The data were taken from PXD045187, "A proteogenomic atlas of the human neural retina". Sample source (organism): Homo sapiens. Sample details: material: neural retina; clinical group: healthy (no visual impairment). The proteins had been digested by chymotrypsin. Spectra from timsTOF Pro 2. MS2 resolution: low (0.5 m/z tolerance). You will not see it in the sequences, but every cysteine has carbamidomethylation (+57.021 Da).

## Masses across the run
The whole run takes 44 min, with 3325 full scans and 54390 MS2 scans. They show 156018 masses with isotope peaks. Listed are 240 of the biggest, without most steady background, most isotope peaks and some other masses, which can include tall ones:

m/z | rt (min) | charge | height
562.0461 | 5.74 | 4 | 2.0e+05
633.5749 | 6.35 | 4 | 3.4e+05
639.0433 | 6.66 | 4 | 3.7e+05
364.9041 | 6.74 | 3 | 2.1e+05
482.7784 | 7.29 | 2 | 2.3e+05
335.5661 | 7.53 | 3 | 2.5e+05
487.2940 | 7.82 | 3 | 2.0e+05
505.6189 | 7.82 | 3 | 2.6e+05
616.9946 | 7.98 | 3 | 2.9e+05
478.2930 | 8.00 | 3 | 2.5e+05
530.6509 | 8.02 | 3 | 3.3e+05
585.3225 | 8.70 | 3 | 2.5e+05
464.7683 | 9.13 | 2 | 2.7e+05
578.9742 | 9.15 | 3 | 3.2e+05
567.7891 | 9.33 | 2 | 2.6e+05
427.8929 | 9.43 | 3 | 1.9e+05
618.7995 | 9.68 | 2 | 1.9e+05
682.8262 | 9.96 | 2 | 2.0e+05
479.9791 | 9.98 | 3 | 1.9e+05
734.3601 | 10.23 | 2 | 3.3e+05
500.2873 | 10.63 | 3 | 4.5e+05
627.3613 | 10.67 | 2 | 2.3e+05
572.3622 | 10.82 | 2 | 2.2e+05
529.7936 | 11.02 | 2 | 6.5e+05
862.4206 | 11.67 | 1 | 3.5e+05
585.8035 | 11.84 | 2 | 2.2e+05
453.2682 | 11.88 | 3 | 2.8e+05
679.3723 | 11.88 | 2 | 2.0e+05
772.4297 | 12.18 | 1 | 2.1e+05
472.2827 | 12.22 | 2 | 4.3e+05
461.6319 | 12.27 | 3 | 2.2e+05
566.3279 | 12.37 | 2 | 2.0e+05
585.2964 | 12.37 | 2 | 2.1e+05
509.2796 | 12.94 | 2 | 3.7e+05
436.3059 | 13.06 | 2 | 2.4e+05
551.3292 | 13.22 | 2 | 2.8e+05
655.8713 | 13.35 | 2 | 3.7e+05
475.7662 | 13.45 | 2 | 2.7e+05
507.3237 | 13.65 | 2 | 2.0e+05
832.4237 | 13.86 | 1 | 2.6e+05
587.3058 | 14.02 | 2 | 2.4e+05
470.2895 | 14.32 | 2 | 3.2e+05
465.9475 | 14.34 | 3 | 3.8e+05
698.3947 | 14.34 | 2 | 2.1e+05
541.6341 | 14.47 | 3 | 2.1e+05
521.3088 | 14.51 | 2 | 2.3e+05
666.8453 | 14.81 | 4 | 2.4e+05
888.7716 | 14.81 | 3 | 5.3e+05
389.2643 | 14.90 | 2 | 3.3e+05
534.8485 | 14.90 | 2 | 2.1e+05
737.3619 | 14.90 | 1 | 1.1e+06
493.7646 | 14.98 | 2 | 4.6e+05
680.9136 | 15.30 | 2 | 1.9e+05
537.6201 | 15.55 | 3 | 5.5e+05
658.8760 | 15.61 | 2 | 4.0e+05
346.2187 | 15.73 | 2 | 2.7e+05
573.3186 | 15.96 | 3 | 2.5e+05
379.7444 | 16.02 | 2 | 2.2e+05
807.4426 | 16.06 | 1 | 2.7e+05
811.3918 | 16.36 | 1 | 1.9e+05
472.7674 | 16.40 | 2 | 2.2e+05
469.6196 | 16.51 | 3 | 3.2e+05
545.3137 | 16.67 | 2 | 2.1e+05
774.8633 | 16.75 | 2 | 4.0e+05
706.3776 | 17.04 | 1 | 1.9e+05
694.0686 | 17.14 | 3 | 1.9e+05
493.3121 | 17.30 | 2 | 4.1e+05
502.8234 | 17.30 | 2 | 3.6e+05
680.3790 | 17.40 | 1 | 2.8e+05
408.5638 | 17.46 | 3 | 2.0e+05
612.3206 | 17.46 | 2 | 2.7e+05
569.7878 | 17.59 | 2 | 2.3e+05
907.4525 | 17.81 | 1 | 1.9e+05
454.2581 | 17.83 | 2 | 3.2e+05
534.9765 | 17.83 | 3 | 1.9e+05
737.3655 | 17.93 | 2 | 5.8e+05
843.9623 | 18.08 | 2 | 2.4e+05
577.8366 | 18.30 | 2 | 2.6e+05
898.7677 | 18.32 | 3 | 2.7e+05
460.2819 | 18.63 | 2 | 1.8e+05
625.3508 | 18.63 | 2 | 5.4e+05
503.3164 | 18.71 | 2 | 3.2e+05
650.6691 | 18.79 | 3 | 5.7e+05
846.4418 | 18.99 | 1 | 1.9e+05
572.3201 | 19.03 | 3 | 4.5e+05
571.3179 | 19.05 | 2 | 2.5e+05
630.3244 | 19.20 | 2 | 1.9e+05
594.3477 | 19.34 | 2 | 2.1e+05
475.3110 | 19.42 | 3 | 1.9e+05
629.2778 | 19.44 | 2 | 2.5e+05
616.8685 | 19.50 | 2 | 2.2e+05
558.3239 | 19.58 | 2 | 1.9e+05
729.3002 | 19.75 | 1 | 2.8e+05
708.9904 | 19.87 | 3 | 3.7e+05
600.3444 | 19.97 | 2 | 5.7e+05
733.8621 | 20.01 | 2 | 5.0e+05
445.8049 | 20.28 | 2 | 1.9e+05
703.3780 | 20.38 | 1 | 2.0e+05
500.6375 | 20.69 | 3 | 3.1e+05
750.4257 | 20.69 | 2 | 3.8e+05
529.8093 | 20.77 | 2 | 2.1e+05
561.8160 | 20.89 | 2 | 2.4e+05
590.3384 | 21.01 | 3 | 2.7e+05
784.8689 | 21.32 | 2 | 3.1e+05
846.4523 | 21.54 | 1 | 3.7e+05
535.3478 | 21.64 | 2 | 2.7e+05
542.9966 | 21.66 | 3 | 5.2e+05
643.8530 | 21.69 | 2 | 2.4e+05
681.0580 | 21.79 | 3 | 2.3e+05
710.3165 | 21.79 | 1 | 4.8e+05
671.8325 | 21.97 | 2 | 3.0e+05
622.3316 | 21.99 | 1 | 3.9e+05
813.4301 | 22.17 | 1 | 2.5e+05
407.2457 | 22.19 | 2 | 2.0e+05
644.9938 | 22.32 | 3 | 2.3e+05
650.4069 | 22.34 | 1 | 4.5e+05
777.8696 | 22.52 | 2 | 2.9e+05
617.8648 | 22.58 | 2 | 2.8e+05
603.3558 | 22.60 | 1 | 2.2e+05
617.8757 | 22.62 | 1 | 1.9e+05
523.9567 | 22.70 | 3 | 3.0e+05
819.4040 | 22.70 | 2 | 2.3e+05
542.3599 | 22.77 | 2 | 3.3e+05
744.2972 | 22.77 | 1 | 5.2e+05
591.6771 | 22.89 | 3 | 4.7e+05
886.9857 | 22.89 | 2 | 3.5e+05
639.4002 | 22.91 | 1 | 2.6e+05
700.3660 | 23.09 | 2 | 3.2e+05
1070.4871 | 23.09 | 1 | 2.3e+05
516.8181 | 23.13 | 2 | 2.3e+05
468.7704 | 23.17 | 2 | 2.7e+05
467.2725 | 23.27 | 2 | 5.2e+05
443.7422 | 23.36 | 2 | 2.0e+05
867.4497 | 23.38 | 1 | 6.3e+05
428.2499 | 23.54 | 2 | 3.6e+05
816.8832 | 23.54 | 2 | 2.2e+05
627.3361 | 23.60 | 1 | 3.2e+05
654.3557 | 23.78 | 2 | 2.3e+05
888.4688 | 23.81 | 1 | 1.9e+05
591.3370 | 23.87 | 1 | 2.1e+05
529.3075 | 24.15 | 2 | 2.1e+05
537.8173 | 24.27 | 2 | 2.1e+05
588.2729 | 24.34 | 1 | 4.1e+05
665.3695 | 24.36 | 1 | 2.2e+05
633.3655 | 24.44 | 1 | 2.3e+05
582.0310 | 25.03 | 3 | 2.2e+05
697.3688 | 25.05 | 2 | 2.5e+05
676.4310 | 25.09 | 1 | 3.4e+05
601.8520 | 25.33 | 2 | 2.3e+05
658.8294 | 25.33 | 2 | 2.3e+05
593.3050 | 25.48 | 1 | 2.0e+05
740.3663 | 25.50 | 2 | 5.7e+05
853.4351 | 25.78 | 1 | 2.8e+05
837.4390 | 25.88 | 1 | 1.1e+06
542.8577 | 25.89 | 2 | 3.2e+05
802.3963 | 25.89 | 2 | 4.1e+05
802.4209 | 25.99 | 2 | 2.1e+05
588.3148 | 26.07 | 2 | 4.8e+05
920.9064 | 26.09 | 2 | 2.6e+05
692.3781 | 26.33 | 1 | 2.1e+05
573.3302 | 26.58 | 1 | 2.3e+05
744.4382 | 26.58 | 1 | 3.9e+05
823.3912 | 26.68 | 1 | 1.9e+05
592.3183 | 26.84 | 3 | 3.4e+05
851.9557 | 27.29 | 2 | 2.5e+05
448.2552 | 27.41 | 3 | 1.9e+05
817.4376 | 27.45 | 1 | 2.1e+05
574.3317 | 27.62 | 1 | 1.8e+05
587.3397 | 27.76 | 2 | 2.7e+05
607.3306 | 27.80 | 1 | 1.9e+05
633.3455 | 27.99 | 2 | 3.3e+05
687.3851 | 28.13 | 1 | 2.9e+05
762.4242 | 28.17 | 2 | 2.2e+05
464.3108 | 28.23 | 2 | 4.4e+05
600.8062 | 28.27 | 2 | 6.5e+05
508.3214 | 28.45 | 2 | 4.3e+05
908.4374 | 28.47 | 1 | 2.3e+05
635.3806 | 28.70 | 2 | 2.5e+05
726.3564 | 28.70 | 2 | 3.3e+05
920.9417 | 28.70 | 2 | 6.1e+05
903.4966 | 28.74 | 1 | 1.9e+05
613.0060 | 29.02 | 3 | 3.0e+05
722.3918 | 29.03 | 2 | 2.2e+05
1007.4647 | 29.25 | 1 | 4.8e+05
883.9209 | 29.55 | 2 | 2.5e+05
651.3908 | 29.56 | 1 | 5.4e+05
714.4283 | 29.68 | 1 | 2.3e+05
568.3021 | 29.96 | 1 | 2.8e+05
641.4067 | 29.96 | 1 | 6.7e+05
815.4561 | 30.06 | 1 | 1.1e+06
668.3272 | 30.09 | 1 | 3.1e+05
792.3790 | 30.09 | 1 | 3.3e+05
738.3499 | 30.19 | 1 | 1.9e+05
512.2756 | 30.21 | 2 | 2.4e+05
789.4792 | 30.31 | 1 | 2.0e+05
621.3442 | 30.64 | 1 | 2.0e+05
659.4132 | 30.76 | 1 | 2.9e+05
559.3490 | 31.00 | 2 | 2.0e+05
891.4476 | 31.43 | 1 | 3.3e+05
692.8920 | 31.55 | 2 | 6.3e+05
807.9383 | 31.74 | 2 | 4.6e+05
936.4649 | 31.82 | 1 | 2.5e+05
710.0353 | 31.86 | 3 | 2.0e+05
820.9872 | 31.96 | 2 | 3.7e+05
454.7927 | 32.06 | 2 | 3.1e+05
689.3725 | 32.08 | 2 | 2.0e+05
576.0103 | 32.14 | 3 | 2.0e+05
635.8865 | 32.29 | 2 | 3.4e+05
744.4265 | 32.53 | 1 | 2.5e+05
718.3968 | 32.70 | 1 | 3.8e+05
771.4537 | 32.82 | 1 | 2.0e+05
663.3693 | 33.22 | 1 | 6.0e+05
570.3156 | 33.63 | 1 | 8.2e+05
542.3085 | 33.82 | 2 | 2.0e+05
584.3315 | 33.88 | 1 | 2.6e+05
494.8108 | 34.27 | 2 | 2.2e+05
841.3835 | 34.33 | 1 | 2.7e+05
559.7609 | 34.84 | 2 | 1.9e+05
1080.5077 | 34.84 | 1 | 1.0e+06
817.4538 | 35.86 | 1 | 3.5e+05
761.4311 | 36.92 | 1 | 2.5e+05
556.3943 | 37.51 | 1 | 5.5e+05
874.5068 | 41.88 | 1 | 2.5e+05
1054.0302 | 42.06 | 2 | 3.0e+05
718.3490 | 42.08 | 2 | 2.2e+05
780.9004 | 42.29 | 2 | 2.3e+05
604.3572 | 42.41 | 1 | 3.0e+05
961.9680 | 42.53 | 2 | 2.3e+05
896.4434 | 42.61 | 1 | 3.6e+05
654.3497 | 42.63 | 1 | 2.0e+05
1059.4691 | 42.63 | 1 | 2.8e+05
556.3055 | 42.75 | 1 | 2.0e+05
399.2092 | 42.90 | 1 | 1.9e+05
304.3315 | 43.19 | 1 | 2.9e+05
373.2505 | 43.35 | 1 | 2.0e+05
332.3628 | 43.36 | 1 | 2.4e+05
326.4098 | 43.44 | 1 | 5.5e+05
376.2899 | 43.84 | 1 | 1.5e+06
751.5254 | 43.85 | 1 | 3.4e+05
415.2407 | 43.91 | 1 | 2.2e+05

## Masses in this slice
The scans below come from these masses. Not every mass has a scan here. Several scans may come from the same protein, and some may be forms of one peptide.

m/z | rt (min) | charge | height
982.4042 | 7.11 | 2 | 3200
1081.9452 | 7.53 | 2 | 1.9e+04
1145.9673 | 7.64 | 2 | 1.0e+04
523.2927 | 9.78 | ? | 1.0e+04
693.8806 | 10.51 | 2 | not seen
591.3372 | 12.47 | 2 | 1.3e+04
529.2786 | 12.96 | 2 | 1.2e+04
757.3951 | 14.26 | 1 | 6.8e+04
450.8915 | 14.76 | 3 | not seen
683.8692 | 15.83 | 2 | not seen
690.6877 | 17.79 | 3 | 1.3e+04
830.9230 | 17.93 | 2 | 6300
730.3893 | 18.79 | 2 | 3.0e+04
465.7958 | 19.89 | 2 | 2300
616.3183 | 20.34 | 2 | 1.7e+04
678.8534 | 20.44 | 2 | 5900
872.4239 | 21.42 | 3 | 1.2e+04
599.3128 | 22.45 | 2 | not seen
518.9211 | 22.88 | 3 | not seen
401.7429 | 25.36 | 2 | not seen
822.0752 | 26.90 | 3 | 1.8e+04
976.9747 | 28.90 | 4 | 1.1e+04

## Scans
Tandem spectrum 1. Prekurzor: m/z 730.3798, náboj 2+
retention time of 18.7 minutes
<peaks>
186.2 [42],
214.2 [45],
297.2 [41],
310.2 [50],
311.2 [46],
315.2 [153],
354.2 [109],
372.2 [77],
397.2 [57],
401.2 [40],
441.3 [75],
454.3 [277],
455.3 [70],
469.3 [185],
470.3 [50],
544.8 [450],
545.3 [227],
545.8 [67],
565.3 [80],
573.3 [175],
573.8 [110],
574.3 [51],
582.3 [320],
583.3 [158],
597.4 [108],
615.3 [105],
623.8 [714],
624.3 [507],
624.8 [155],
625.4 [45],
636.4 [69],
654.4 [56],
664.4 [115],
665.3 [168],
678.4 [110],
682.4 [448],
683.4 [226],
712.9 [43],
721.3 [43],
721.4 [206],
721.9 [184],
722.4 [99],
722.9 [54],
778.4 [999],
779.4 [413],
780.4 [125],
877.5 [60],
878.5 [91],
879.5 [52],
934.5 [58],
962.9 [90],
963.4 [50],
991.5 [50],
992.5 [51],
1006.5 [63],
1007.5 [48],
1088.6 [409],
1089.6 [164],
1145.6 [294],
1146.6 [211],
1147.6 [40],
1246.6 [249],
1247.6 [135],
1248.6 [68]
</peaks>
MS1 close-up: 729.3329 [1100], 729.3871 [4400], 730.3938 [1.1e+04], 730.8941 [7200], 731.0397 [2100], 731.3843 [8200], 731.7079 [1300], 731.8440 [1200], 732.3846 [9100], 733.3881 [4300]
Marked peaks: y2 310.2; y3 397.2; y4 454.3; y5 582.3; y7 778.4; y8 877.5; y9 934.5; y10 991.5; y11 1088.6; y11++ 544.8; y12 1145.6; y12++ 573.3; y13 1246.6; y13++ 623.8; b2 214.2; b3 315.2; b4 372.2; b5 469.3; b7 583.3; b8 682.4; b10 878.5; b11 1006.5; b3-H2O 297.2; b4-H2O 354.2; b8-NH3 665.3; a2 186.2; a5 441.3; a8 654.4; b7-H2O or y5-NH3 565.3; b8-H2O or y6-NH3 664.4; precursor-H2O++ 721.4; y4 M+1 455.3; b5 M+1 470.3; b8 M+1 683.4; b10 M+1 879.5; b11 M+1 1007.5; y11 M+1 1089.6; y12 M+1 1146.6; y13 M+1 1247.6
Putative IDs: {"NVTGPGGVPVQGSKY": 0.99}
From: Y-box-binding protein 1 (YBX1, P67809)

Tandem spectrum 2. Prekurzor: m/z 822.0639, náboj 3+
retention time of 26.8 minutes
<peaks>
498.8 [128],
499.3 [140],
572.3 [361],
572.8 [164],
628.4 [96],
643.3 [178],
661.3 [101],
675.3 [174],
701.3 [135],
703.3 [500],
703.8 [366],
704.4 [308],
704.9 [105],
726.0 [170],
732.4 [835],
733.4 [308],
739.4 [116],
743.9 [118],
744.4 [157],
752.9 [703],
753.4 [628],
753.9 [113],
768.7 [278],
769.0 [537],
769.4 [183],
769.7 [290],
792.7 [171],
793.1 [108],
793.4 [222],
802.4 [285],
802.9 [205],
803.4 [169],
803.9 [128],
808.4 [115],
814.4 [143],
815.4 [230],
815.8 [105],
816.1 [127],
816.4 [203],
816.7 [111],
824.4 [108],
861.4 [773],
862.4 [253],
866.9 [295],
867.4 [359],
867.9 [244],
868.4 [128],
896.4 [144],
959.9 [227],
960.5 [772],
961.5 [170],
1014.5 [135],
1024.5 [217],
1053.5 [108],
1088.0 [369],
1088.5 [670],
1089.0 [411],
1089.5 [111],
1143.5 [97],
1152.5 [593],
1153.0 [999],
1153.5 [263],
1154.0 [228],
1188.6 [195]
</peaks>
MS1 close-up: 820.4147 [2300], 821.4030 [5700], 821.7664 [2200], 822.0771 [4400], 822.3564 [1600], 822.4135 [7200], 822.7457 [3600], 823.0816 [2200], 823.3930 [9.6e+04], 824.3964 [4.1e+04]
Marked peaks: y7 675.3; y8 732.4; y9 861.4; y10 960.5; y13++ 661.3; b6 628.4; b8 814.4; b10 1014.5; b11 1143.5; b11++ 572.3; b13++ 703.3; b14++ 752.9; b15++ 802.4; b16++ 866.9; b18++ 959.9; b21++ 1088.5; b22++ 1153.0; b22+++ 769.0; y14++ or b21+++ 726.0; y8 M+1 733.4; y9 M+1 862.4; y10 M+1 961.5
Putative IDs: {"LRSVGDGETVEFDVVEGEKGAEAA": 0.99}
From: Y-box-binding protein 1 (YBX1, P67809) (or a close relative)

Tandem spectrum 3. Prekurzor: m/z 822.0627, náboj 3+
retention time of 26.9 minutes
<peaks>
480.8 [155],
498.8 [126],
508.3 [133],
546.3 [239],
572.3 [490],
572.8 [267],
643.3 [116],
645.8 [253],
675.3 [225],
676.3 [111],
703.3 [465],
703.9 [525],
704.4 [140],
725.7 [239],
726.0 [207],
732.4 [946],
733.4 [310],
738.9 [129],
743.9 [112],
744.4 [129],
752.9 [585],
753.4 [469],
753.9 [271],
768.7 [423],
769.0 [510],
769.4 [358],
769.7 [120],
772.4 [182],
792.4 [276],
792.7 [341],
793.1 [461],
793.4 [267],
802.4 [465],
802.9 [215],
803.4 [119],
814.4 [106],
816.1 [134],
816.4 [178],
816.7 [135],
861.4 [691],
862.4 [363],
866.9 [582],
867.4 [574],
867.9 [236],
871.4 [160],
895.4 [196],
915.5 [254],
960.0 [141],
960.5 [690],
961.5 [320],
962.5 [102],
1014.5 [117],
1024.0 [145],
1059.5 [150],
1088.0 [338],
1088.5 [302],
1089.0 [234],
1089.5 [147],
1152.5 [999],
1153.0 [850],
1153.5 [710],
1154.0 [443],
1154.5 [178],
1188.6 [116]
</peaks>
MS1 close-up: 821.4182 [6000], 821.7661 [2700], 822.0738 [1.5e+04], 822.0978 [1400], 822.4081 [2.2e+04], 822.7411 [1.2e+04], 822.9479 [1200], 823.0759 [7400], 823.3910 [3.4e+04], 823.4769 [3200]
The same precursor as scan 2 and at about the same time. The peaks in common include scan 2's b16++, b18++, b22++, b22+++, y7, y8, y9 and y10.
Marked peaks: y6 546.3; y7 675.3; y8 732.4; y9 861.4; y10 960.5; y10++ 480.8; y11 1059.5; b8 814.4; b9 915.5; b10 1014.5; b11++ 572.3; b12++ 645.8; b13++ 703.3; b14++ 752.9; b15++ 802.4; b16++ 866.9; b17++ 895.4; b18++ 960.0; b19++ 1024.0; b21++ 1088.0; b22++ 1152.5; b22+++ 769.0; b23++ 1188.6; b23+++ 792.7; y14++ or b21+++ 725.7; precursor-H2O+++ 816.4; y7 M+1 676.3; y8 M+1 733.4; y9 M+1 862.4; y10 M+1 961.5
Putative IDs: {"LRSVGDGETVEFDVVEGEKGAEAA": 0.99}
From: Y-box-binding protein 1 (YBX1, P67809) (or a close relative)

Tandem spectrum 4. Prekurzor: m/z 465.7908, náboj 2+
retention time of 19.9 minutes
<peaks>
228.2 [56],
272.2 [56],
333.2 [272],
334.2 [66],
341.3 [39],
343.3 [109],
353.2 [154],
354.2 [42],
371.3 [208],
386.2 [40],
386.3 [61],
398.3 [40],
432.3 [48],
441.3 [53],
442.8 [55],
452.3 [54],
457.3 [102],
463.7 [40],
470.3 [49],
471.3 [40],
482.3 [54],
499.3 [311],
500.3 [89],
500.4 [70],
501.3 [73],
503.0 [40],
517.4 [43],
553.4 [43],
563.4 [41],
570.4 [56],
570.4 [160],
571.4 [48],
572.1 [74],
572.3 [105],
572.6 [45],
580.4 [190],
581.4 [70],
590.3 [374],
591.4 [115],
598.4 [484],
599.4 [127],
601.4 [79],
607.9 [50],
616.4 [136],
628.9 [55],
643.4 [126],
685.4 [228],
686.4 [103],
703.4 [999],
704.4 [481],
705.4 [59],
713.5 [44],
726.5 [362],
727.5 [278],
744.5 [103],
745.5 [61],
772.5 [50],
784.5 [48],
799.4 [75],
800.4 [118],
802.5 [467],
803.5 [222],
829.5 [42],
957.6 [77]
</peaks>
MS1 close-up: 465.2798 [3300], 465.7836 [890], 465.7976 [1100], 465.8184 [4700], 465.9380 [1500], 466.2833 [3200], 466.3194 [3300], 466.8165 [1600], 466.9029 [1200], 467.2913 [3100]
Marked peaks: y2 333.2; y3 432.3; y5 590.3; y6 703.4; y7 802.5; b2 228.2; b3 341.3; b4 398.3; b5 499.3; b6 598.4; b7 726.5; y5-H2O 572.3; y6-H2O 685.4; y6-H2O++ 343.3; y7-H2O 784.5; b5-NH3 482.3; b6-H2O 580.4; a6 570.4; b5 M+1 500.3; y5 M+1 591.4; b6 M+1 599.4; y6 M+1 704.4; y7 M+1 803.5
Putative IDs: {"KVLGTVKW": 0.99}
From: Y-box-binding protein 1 (YBX1, P67809) (or a close relative)

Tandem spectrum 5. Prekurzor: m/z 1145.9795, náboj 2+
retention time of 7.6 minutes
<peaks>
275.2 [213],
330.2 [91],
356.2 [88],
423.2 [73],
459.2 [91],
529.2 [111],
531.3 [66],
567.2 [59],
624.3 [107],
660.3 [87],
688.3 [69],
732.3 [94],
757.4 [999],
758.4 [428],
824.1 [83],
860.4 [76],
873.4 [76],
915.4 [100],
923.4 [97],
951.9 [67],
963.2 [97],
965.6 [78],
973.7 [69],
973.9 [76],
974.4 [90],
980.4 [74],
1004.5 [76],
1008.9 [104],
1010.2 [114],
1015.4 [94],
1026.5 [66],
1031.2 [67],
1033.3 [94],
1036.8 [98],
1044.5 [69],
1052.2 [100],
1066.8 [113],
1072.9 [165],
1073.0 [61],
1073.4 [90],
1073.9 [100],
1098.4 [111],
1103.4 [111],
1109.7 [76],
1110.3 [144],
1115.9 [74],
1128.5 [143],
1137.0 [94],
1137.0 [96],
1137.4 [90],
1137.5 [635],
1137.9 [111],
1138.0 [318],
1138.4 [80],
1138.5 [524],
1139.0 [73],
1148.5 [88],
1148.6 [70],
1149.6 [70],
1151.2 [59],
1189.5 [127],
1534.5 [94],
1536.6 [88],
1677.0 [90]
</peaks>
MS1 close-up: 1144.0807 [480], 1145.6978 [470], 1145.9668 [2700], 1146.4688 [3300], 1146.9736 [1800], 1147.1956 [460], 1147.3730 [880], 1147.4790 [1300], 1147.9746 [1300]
Marked peaks: y2 275.2; y5 531.3; y6 660.3; y7 757.4; y9 915.4; y10 1044.5; y17++ 873.4; b3 330.2; b4 459.2; b7 732.3; b8 860.4; b9 974.4; b10 1103.4; b12++ 624.3; b15 1534.5; b20++ 1008.9; y10-H2O 1026.5; b5-NH3 529.2; b21++ or y21-H2O++ 1072.9; precursor-H2O++ 1137.5; precursor-NH3++ 1138.0; y7 M+1 758.4
Putative IDs: {"QNSESGEKNEGSESAPEGQAQQ": 0.99}
From: Y-box-binding protein 1 (YBX1, P67809)

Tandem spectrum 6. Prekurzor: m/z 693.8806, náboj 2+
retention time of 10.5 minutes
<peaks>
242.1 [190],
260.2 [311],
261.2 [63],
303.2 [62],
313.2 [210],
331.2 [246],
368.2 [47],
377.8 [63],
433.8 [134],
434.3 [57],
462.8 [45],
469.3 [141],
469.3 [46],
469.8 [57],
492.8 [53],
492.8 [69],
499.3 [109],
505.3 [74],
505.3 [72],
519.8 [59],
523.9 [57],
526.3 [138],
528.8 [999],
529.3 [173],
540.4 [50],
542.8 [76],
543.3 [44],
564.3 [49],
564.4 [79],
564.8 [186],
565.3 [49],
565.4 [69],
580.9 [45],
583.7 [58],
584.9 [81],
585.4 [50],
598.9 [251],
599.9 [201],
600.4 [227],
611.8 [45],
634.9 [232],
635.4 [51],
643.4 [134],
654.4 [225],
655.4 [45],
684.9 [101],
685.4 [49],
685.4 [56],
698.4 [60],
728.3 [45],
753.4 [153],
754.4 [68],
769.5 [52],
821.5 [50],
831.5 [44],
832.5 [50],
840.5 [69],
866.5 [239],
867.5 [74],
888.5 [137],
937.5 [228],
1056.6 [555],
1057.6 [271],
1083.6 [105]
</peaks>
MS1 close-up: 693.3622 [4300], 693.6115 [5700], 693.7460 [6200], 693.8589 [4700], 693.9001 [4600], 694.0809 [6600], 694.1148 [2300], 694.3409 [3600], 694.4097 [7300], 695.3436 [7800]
Marked peaks: y8 831.5; y9 888.5; y11 1056.6; y11++ 528.8; y12++ 564.4; y14++ 643.4; b3 260.2; b4 331.2; b6 499.3; b9 728.3; b12 1083.6; b13++ 598.9; b3-H2O 242.1; b4-H2O 313.2; a4 303.2; a8 585.4; precursor-H2O++ 684.9; y11 M+1 1057.6
Putative IDs: {"TSAAPAGGDKKVIAT": 0.99}
From: Y-box-binding protein 1 (YBX1, P67809)

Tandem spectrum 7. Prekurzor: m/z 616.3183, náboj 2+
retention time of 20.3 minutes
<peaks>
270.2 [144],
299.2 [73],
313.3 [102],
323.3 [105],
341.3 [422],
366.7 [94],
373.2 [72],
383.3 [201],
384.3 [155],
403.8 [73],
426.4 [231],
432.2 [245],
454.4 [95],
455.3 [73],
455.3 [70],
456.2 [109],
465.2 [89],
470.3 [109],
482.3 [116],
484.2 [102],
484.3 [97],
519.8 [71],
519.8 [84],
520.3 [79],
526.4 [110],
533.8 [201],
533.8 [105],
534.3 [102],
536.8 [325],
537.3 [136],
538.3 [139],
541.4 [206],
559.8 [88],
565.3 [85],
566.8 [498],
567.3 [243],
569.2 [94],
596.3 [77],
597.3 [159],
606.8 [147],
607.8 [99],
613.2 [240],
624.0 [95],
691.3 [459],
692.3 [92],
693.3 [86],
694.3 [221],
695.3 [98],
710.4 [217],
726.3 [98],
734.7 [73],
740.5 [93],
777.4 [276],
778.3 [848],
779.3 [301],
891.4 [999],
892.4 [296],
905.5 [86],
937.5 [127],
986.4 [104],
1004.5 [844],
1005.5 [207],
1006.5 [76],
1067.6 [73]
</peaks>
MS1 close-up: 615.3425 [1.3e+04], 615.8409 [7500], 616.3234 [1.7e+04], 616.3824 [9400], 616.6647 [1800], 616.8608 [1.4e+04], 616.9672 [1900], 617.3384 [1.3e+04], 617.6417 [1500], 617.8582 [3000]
Marked peaks: y3 432.2; y6 691.3; y7 778.3; y8 891.4; y9 1004.5; y10++ 566.8; b3 341.3; b4 454.4; b5 541.4; b9 937.5; y9-H2O 986.4; b3-H2O 323.3; b7-NH3 726.3; a3 313.3; a4 426.4; y6 M+1 692.3; y7 M+1 779.3; y8 M+1 892.4; y9 M+1 1005.5
Putative IDs: {"VKLISSDGHEF": 0.99}
From: Elongin-C (ELOC, Q15369)

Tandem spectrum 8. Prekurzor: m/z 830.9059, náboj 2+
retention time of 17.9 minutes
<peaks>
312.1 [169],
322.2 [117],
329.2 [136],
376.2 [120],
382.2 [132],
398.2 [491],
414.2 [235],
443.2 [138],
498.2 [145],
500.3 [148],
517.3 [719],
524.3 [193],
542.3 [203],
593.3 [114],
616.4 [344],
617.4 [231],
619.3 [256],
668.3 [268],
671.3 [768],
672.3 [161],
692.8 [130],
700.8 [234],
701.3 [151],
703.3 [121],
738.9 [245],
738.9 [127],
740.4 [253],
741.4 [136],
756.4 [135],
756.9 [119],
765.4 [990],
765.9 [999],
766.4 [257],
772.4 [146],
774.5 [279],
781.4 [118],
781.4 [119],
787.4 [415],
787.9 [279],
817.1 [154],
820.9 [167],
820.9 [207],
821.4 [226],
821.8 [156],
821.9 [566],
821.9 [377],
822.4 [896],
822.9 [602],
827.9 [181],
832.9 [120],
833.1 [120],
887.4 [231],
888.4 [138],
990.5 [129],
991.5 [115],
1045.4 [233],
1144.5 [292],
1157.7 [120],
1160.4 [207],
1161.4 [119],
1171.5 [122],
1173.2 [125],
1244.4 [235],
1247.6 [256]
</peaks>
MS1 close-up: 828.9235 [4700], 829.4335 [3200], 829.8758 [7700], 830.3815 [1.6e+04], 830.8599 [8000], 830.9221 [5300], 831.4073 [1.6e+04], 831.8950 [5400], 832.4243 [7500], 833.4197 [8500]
Marked peaks: y4 517.3; y5 616.4; y7 774.5; y9 990.5; y11 1247.6; y13++ 738.9; y14++ 787.4; b4 414.2; b5 542.3; b6 671.3; b7 772.4; b8 887.4; b10 1045.4; b11 1144.5; b14++ 765.4; y4-NH3 500.3; b5-H2O 524.3; precursor-H2O++ 821.9; b6 M+1 672.3; b8 M+1 888.4
Putative IDs: {"SPQTQETDSAVQKEL": 0.99}
From: Disco-interacting protein 2 homolog B (DIP2B, Q9P265)

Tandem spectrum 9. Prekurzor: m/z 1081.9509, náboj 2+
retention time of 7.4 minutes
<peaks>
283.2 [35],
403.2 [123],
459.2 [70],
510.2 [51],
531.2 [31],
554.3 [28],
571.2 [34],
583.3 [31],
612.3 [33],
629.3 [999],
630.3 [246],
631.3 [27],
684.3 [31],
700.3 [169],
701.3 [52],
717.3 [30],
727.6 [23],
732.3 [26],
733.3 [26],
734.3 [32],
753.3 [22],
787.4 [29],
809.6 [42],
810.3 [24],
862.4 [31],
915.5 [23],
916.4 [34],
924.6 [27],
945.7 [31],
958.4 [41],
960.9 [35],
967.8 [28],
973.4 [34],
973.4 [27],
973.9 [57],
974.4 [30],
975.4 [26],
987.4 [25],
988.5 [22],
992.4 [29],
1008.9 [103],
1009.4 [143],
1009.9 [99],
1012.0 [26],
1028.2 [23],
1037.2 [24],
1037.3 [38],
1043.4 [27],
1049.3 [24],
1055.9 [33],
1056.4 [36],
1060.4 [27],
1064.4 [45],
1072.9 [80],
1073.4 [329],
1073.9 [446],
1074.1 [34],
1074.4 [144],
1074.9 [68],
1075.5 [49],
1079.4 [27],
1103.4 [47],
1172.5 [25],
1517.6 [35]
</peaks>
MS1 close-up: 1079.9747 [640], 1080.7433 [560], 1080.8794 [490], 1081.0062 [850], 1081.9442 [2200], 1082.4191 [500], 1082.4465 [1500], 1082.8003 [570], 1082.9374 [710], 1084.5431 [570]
Against scan 5, the neutral mass is about 128.06 Da lighter. Recurring here: that scan's b4, b7, b9 and b10. Moved by the same mass: scan 5's y5 to 403.2 (y4 here), y7 to 629.3 (y6 here), y9 to 787.4 (y8 here), y10 to 916.4 (y9 here).
Marked peaks: y4 403.2; y6 629.3; y7 700.3; y8 787.4; y9 916.4; y11 1060.4; y19++ 960.9; b4 459.2; b7 732.3; b9 974.4; b10 1103.4; y6-NH3 612.3; y11-NH3 1043.4; y12-NH3 1172.5; b15-NH3 1517.6; b20++ or y20-H2O++ 1008.9; precursor-H2O++ 1073.4; precursor-NH3++ 1073.9; y6 M+1 630.3; y7 M+1 701.3
Putative IDs: {"QNSESGEKNEGSESAPEGQAQ": 0.99}
From: Y-box-binding protein 1 (YBX1, P67809)

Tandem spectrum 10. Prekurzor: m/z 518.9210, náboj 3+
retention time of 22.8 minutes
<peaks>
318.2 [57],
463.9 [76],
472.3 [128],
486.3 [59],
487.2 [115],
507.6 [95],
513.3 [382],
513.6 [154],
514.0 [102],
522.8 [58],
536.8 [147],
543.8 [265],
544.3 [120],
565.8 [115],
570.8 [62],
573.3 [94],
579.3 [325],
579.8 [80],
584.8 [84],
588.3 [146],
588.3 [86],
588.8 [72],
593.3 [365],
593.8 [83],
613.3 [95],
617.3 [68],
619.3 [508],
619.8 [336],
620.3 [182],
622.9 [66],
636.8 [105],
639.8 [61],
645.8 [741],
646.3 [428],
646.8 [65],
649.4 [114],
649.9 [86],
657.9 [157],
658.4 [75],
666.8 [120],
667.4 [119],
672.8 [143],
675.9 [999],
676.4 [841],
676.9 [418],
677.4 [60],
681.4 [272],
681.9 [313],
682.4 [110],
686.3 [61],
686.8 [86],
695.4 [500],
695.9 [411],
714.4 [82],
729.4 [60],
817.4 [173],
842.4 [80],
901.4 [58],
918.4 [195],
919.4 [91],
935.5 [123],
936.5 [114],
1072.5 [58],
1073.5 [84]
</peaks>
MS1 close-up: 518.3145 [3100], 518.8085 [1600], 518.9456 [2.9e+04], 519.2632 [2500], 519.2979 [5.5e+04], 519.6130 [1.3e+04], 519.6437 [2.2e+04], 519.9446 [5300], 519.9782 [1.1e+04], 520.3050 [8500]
Marked peaks: y10++ 619.3; y11++ 675.9; b3 318.2; b7 817.4; b8 918.4; b11++ 645.8; b12++ 695.4; b8-NH3 901.4; b10-H2O++ 579.3; b11-H2O++ 636.8; b12-H2O++ 686.3; b5 or b10++ 588.3; precursor-H2O+++ 513.3; b8 M+1 919.4
Putative IDs: {"GFINRNDTKEDVF": 0.99}
From: Y-box-binding protein 1 (YBX1, P67809) (or a close relative)

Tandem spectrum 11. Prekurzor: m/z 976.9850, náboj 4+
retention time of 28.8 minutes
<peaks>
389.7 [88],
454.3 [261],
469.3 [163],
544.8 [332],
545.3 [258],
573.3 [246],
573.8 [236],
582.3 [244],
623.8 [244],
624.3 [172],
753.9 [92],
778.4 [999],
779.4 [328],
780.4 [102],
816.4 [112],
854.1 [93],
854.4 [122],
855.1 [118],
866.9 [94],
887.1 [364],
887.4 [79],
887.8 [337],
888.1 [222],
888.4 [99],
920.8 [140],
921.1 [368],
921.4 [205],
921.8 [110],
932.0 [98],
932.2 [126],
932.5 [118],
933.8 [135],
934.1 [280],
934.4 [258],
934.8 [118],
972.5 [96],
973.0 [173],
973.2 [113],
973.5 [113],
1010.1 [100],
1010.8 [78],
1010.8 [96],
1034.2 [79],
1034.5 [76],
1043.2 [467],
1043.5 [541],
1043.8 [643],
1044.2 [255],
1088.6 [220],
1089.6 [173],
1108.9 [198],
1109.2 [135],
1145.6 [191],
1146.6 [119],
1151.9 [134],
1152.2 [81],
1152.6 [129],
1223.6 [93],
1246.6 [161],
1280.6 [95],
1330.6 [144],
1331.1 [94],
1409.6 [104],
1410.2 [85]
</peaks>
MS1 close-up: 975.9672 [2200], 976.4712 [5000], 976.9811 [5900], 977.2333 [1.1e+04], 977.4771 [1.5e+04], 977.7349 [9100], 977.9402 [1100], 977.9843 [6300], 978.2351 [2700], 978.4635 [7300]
Relative to scan 1, the neutral mass is about 2445.17 Da heavier. Shared peaks include scan 1's y7, y9, y11, y11++, y12, y12++, y13 and y13++.
Marked peaks: y4 454.3; y5 582.3; y7 778.4; y7++ 389.7; y9 934.4; y11 1088.6; y11++ 544.8; y12 1145.6; y12++ 573.3; y13 1246.6; y13++ 623.8; b16++ 866.9; b22++ 1152.6; b24++ 1223.6; b24+++ 816.4; b25++ 1280.6; b26++ 1330.6; b26+++ 887.1; b28++ 1409.6; b32+++ 1043.2; b34+++ 1108.9; y10-H2O 973.5; b27+++ or y20-H2O++ 921.1; y7 M+1 779.4; y11 M+1 1089.6; y12 M+1 1146.6
Putative IDs: {"LRSVGDGETVEFDVVEGEKGAEAANVTGPGGVPVQGSKY": 0.90}
From: Y-box-binding protein 1 (YBX1, P67809)

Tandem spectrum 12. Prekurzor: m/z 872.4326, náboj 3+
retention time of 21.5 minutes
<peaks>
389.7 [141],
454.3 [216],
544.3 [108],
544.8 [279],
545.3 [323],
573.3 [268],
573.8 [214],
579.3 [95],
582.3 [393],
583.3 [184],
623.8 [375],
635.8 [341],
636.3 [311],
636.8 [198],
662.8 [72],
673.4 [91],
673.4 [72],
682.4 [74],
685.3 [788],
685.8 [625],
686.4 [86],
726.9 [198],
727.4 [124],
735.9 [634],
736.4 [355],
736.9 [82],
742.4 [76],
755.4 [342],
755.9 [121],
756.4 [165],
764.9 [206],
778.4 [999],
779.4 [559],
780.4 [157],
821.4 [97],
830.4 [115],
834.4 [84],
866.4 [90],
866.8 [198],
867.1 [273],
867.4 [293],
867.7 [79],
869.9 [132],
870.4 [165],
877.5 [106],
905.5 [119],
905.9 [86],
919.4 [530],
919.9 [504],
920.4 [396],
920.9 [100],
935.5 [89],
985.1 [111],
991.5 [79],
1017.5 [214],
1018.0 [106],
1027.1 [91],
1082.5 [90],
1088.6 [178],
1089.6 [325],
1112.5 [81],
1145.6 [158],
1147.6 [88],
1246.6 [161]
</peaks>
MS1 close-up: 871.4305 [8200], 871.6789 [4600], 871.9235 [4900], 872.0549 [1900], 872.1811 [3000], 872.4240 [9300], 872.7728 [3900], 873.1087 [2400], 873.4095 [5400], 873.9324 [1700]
Against scan 1, the neutral mass is about 1155.53 Da heavier. Shared peaks include that scan's y8, y10, y11, y11++, y12, y12++, y13 and y13++.
Marked peaks: y4 454.3; y5 582.3; y7 778.4; y7++ 389.7; y8 877.5; y10 991.5; y11 1088.6; y11++ 544.8; y12 1145.6; y12++ 573.3; y13 1246.6; y13++ 623.8; y14++ 673.4; y26+++ 834.4; b13++ 635.8; b14++ 685.3; b15++ 735.9; b19++ 869.9; b20++ 919.4; b22++ 1017.5; b9-H2O 867.4; b16-H2O++ 755.4; precursor-H2O+++ 866.8; y5 M+1 583.3; y7 M+1 779.4
Putative IDs: {"DVVEGEKGAEAANVTGPGGVPVQGSKY": 0.90}
From: Y-box-binding protein 1 (YBX1, P67809)

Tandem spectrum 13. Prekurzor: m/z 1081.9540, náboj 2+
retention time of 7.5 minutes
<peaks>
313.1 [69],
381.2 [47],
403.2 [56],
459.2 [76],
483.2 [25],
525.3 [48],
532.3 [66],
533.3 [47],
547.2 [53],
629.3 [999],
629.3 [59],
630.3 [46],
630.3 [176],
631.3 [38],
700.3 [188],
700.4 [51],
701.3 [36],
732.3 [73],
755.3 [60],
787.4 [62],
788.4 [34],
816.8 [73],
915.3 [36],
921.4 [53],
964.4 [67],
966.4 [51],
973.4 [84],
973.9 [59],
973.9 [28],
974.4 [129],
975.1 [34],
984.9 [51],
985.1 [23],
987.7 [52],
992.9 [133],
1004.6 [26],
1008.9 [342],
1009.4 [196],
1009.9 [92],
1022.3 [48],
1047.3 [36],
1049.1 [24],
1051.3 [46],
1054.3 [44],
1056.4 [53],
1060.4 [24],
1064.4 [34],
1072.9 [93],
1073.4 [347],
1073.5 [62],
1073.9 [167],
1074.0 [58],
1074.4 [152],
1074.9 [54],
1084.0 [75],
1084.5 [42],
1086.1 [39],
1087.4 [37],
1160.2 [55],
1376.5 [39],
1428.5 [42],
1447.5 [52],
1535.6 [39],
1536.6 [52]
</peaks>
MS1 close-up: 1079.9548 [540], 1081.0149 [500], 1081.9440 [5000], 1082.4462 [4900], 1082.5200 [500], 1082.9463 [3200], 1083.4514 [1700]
The same precursor as scan 9 and at about the same time. Shared peaks include scan 9's b4, b7, b9, y4, y6, y7, y8 and y11.
Marked peaks: y4 403.2; y5 532.3; y6 629.3; y7 700.3; y8 787.4; y11 1060.4; b4 459.2; b7 732.3; b9 974.4; b13 1376.5; b19++ 973.4; b3-NH3 313.1; b20++ or y20-H2O++ 1008.9; precursor-H2O++ 1073.4; precursor-NH3++ 1073.9; y8 M+1 788.4
Putative IDs: {"QNSESGEKNEGSESAPEGQAQ": 0.99}
From: Y-box-binding protein 1 (YBX1, P67809)

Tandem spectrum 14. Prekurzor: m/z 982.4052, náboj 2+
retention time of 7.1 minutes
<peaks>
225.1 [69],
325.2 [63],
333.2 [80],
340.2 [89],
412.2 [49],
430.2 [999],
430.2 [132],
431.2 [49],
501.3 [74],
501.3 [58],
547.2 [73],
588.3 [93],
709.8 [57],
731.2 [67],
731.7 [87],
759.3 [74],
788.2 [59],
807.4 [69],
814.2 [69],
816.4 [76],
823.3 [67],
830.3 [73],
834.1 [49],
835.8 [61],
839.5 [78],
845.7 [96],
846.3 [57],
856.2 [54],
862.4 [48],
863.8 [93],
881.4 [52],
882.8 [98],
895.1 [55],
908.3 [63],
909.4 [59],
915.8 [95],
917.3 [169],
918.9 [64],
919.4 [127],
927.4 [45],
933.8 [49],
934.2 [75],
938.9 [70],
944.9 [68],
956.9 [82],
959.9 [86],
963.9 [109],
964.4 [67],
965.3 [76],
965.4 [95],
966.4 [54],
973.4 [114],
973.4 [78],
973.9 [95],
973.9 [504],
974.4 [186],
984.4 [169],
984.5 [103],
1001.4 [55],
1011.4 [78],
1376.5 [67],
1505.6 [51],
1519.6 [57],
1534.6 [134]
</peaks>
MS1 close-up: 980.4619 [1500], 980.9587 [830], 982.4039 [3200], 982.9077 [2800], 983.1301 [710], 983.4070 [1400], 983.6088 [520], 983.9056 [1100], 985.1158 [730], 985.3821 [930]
Compared with scan 9, this peptide measures about 199.09 Da lighter. The peaks in common include that scan's b9. Moved by the same mass: scan 9's y6 to 430.2 (y4 here), y7 to 501.3 (y5 here), y8 to 588.3 (y6 here).
Marked peaks: y3 333.2; y4 430.2; y5 501.3; y6 588.3; y14++ 709.8; y15 1505.6; b9 974.4; b13 1376.5; b15 1534.6; y4-H2O 412.2; b2-H2O 225.1; precursor-H2O++ 973.9
Putative IDs: {"QNSESGEKNEGSESAPEGQ": 0.99}
From: Y-box-binding protein 1 (YBX1, P67809)

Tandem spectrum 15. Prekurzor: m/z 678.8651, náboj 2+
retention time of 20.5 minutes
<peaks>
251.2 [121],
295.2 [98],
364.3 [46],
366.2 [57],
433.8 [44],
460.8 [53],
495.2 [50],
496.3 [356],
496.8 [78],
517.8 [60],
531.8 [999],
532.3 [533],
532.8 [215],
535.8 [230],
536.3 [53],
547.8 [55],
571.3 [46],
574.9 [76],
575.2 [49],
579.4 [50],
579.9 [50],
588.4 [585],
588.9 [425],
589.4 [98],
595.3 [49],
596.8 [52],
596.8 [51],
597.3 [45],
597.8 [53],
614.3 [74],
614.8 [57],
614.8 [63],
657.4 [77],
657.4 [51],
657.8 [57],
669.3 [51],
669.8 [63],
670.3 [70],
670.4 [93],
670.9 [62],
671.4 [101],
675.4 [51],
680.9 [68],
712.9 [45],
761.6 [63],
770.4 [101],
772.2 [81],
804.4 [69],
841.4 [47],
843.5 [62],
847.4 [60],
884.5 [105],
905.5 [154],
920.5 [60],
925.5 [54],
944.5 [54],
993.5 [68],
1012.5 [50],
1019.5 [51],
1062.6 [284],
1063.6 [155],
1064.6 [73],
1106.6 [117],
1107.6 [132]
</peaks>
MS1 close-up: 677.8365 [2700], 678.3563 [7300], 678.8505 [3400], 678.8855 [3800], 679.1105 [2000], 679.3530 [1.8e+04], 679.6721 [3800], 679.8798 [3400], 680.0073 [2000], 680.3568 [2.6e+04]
Marked peaks: y2 295.2; y3 366.2; y9 993.5; y10 1106.6; b2 251.2; b3 364.3; b8 920.5; b9++ 496.3; b10 1062.6; b10++ 531.8; b11++ 588.4; y8-NH3 905.5; b10 M+1 1063.6
Putative IDs: {"HLIAREAEAAIY": 0.99}
From: Pyruvate kinase PKM (PKM, P14618)

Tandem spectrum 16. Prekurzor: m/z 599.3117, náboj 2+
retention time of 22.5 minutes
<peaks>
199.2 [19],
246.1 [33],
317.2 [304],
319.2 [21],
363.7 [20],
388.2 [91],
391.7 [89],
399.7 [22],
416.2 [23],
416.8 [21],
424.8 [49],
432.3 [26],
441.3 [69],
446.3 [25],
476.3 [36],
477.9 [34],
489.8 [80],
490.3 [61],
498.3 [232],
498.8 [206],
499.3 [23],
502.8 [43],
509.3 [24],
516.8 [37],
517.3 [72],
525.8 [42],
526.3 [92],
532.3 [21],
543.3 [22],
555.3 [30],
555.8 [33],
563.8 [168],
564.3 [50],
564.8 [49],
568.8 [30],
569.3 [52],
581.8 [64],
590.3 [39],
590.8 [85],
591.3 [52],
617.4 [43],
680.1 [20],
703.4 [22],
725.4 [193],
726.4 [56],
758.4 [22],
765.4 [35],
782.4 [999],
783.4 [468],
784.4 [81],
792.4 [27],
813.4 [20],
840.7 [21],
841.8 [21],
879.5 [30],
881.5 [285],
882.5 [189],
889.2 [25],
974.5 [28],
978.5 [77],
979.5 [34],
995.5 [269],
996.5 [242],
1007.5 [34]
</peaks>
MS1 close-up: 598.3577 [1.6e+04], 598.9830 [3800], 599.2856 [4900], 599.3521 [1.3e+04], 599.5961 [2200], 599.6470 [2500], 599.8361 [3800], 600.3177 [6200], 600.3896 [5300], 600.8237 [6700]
Marked peaks: y4 526.3; y6 725.4; y7 782.4; y7++ 391.7; y8 881.5; y8++ 441.3; y9 995.5; y9++ 498.3; y10++ 563.8; b3 317.2; b4 416.2; y4-NH3 509.3; y7-NH3 765.4; y9-NH3 978.5; a4 388.2; precursor-H2O++ 590.3; y6 M+1 726.4; y7 M+1 783.4; y8 M+1 882.5; y9-NH3 M+1 979.5
Putative IDs: {"AMNVGKARGFF": 0.99}
From: Pyruvate kinase PKM (PKM, P14618)

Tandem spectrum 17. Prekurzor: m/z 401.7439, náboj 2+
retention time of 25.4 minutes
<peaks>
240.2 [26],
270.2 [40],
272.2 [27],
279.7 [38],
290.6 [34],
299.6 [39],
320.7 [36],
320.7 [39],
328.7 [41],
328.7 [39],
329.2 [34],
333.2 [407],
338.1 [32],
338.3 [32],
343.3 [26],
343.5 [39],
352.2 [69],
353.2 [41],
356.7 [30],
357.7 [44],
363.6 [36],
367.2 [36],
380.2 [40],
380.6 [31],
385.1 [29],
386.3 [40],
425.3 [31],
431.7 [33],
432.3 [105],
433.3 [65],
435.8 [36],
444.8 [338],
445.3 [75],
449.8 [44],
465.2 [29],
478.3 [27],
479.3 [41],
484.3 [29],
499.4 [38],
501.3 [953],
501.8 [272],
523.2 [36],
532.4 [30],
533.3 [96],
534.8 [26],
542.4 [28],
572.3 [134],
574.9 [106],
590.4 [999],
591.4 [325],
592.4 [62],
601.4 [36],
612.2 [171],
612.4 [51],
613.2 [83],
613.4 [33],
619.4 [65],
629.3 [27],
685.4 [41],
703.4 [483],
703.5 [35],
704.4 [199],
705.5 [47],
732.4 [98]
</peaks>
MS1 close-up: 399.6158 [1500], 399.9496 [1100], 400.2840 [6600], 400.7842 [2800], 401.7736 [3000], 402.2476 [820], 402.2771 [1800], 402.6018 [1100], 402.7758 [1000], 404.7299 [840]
Against scan 4, the neutral mass is about 128.09 Da lighter. The peaks in common include scan 4's y2, y3, y5 and y6. Shifted by that mass: scan 4's b4 to 270.2 (b3 here).
Marked peaks: y2 333.2; y3 432.3; y4 533.3; y5 590.4; y6 703.4; b3 270.2; y5-H2O 572.3; y6-H2O 685.4; y5 M+1 591.4
Putative IDs: {"VLGTVKW": 0.99}
From: Y-box-binding protein 1 (YBX1, P67809) (or a close relative)

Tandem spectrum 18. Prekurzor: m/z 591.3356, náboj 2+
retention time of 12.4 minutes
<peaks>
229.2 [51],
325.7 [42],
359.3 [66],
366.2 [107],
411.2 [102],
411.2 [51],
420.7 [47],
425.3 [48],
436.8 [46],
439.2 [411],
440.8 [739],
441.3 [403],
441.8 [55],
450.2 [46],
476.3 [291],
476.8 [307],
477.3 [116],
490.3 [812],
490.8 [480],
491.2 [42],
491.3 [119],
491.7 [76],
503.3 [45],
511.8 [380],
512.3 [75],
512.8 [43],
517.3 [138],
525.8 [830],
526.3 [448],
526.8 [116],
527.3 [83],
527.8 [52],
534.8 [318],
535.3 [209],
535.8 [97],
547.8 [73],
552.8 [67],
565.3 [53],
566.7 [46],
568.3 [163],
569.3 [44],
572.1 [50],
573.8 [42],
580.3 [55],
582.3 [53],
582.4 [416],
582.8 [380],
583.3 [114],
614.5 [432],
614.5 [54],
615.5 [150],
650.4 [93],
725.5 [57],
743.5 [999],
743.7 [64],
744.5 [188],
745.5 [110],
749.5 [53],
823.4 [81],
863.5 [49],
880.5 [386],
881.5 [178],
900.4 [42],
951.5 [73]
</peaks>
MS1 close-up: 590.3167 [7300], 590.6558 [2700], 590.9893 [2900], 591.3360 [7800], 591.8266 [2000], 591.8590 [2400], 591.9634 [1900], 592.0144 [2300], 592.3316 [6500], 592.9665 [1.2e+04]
Marked peaks: y3 359.3; y5 614.5; y6 743.5; y7 880.5; y7++ 440.8; y8++ 490.3; y9++ 547.8; b4 439.2; b5 568.3; b7 823.4; b8 951.5; b8++ 476.3; b9++ 525.8; y6-H2O 725.5; y7-NH3 863.5; a4 411.2; precursor-H2O++ 582.4; b5 M+1 569.3; y7 M+1 881.5
Putative IDs: {"SDVHEVRKVL": 0.99}
From: Pyruvate kinase PKM (PKM, P14618)

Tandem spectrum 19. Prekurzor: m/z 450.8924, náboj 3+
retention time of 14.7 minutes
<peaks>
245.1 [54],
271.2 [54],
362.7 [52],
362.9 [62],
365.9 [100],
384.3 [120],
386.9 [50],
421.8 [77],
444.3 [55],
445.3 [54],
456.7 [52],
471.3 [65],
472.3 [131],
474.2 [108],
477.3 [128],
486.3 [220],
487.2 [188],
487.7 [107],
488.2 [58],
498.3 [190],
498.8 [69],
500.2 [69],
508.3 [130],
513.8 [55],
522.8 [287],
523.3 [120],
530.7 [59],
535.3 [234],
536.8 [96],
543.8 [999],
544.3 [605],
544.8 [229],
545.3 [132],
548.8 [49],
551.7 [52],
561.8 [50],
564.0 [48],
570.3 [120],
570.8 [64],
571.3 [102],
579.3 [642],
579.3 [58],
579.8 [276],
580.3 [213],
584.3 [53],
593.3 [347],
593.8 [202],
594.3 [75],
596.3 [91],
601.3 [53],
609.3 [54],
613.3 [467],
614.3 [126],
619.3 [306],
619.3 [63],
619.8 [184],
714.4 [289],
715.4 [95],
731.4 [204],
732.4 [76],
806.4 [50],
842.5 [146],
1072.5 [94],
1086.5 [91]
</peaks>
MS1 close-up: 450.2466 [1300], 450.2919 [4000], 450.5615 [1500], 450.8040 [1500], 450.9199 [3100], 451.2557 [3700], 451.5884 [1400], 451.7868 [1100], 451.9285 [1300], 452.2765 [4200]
Relative to scan 10, this peptide measures about 204.09 Da lighter. Recurring here: scan 10's y10++. Moved by the same mass, divided by the ion's charge: scan 10's b7 to 613.3 (b5 here), b8 to 714.4 (b6 here), b11++ to 543.8 (b9++ here), b12++ to 593.3 (b10++ here).
Marked peaks: y10++ 619.3; b3 384.3; b4 498.3; b5 613.3; b6 714.4; b7 842.5; b7++ 421.8; b8++ 486.3; b9 1086.5; b9++ 543.8; b10++ 593.3; b8-H2O++ 477.3; b10-H2O++ 584.3; b5 M+1 614.3; b6 M+1 715.4
Putative IDs: {"INRNDTKEDVF": 0.99}
From: Y-box-binding protein 1 (YBX1, P67809) (or a close relative)

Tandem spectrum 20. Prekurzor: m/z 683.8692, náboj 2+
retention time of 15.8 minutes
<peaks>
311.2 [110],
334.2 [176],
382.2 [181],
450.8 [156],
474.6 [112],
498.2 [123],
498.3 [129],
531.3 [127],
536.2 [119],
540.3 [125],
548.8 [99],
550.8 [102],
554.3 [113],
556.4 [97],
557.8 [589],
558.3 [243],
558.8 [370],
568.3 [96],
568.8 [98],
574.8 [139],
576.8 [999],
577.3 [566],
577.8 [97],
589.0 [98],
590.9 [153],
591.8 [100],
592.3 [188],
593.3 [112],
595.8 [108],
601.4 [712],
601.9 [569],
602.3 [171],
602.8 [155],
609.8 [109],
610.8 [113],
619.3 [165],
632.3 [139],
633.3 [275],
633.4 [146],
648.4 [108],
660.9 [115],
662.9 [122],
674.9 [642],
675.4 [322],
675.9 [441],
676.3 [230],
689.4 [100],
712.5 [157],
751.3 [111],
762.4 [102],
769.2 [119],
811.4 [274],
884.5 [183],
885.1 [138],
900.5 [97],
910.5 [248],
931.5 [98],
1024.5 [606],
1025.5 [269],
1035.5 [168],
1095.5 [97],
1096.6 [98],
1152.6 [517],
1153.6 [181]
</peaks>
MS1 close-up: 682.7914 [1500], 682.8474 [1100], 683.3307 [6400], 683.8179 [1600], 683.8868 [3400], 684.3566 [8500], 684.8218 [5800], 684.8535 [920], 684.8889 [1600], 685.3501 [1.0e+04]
Marked peaks: y3 382.2; y5 554.3; y7 811.4; y8 910.5; y9 1024.5; y10 1152.6; y10++ 576.8; y11++ 633.3; b5 556.4; b6 712.5; b8 884.5; b10++ 557.8; b11++ 601.4; y5-H2O 536.2; b10-H2O 1096.6; precursor-H2O++ 674.9; y9 M+1 1025.5; y10 M+1 1153.6
Putative IDs: {"TIKNVRTATESF": 0.99}
From: Pyruvate kinase PKM (PKM, P14618)

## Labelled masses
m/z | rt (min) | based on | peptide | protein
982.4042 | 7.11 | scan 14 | QNSESGEKNEGSESAPEGQ | YBX1
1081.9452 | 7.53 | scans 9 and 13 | QNSESGEKNEGSESAPEGQAQ | YBX1
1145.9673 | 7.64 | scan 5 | QNSESGEKNEGSESAPEGQAQQ | YBX1
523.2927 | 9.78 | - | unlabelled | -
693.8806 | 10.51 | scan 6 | TSAAPAGGDKKVIAT | YBX1
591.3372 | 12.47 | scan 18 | SDVHEVRKVL | PKM
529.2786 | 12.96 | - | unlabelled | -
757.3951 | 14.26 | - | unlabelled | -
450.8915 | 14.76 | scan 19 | INRNDTKEDVF | YBX1 (or a close relative)
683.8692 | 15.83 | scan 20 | TIKNVRTATESF | PKM
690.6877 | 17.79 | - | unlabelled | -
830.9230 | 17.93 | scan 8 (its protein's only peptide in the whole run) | SPQTQETDSAVQKEL | DIP2B (rests on one peptide)
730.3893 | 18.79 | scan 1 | NVTGPGGVPVQGSKY | YBX1
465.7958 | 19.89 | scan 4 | KVLGTVKW | YBX1 (or a close relative)
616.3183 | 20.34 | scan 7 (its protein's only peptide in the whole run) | VKLISSDGHEF | ELOC (rests on one peptide)
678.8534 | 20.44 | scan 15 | HLIAREAEAAIY | PKM
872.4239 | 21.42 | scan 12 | DVVEGEKGAEAANVTGPGGVPVQGSKY | YBX1
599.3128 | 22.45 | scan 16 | AMNVGKARGFF | PKM
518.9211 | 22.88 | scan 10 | GFINRNDTKEDVF | YBX1 (or a close relative)
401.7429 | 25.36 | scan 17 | VLGTVKW | YBX1 (or a close relative)
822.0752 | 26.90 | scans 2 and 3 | LRSVGDGETVEFDVVEGEKGAEAA | YBX1 (or a close relative)
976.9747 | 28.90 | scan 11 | LRSVGDGETVEFDVVEGEKGAEAANVTGPGGVPVQGSKY | YBX1

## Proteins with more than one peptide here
- Scans 1, 2, 3, 4, 5, 6, 9, 10, 11, 12, 13, 14, 17 and 19: 12 peptides of Y-box-binding protein 1 (YBX1, P67809). These scans cover residues 43-65, 73-85, 100-138 and 163-184 of its 324 residues. 5 of the peptides could also come from a close relative.
- Scans 15, 16, 18 and 20: 4 peptides of Pyruvate kinase PKM (PKM, P14618). These scans cover residues 87-98, 249-258, 379-390 and 493-503 of its 531 residues.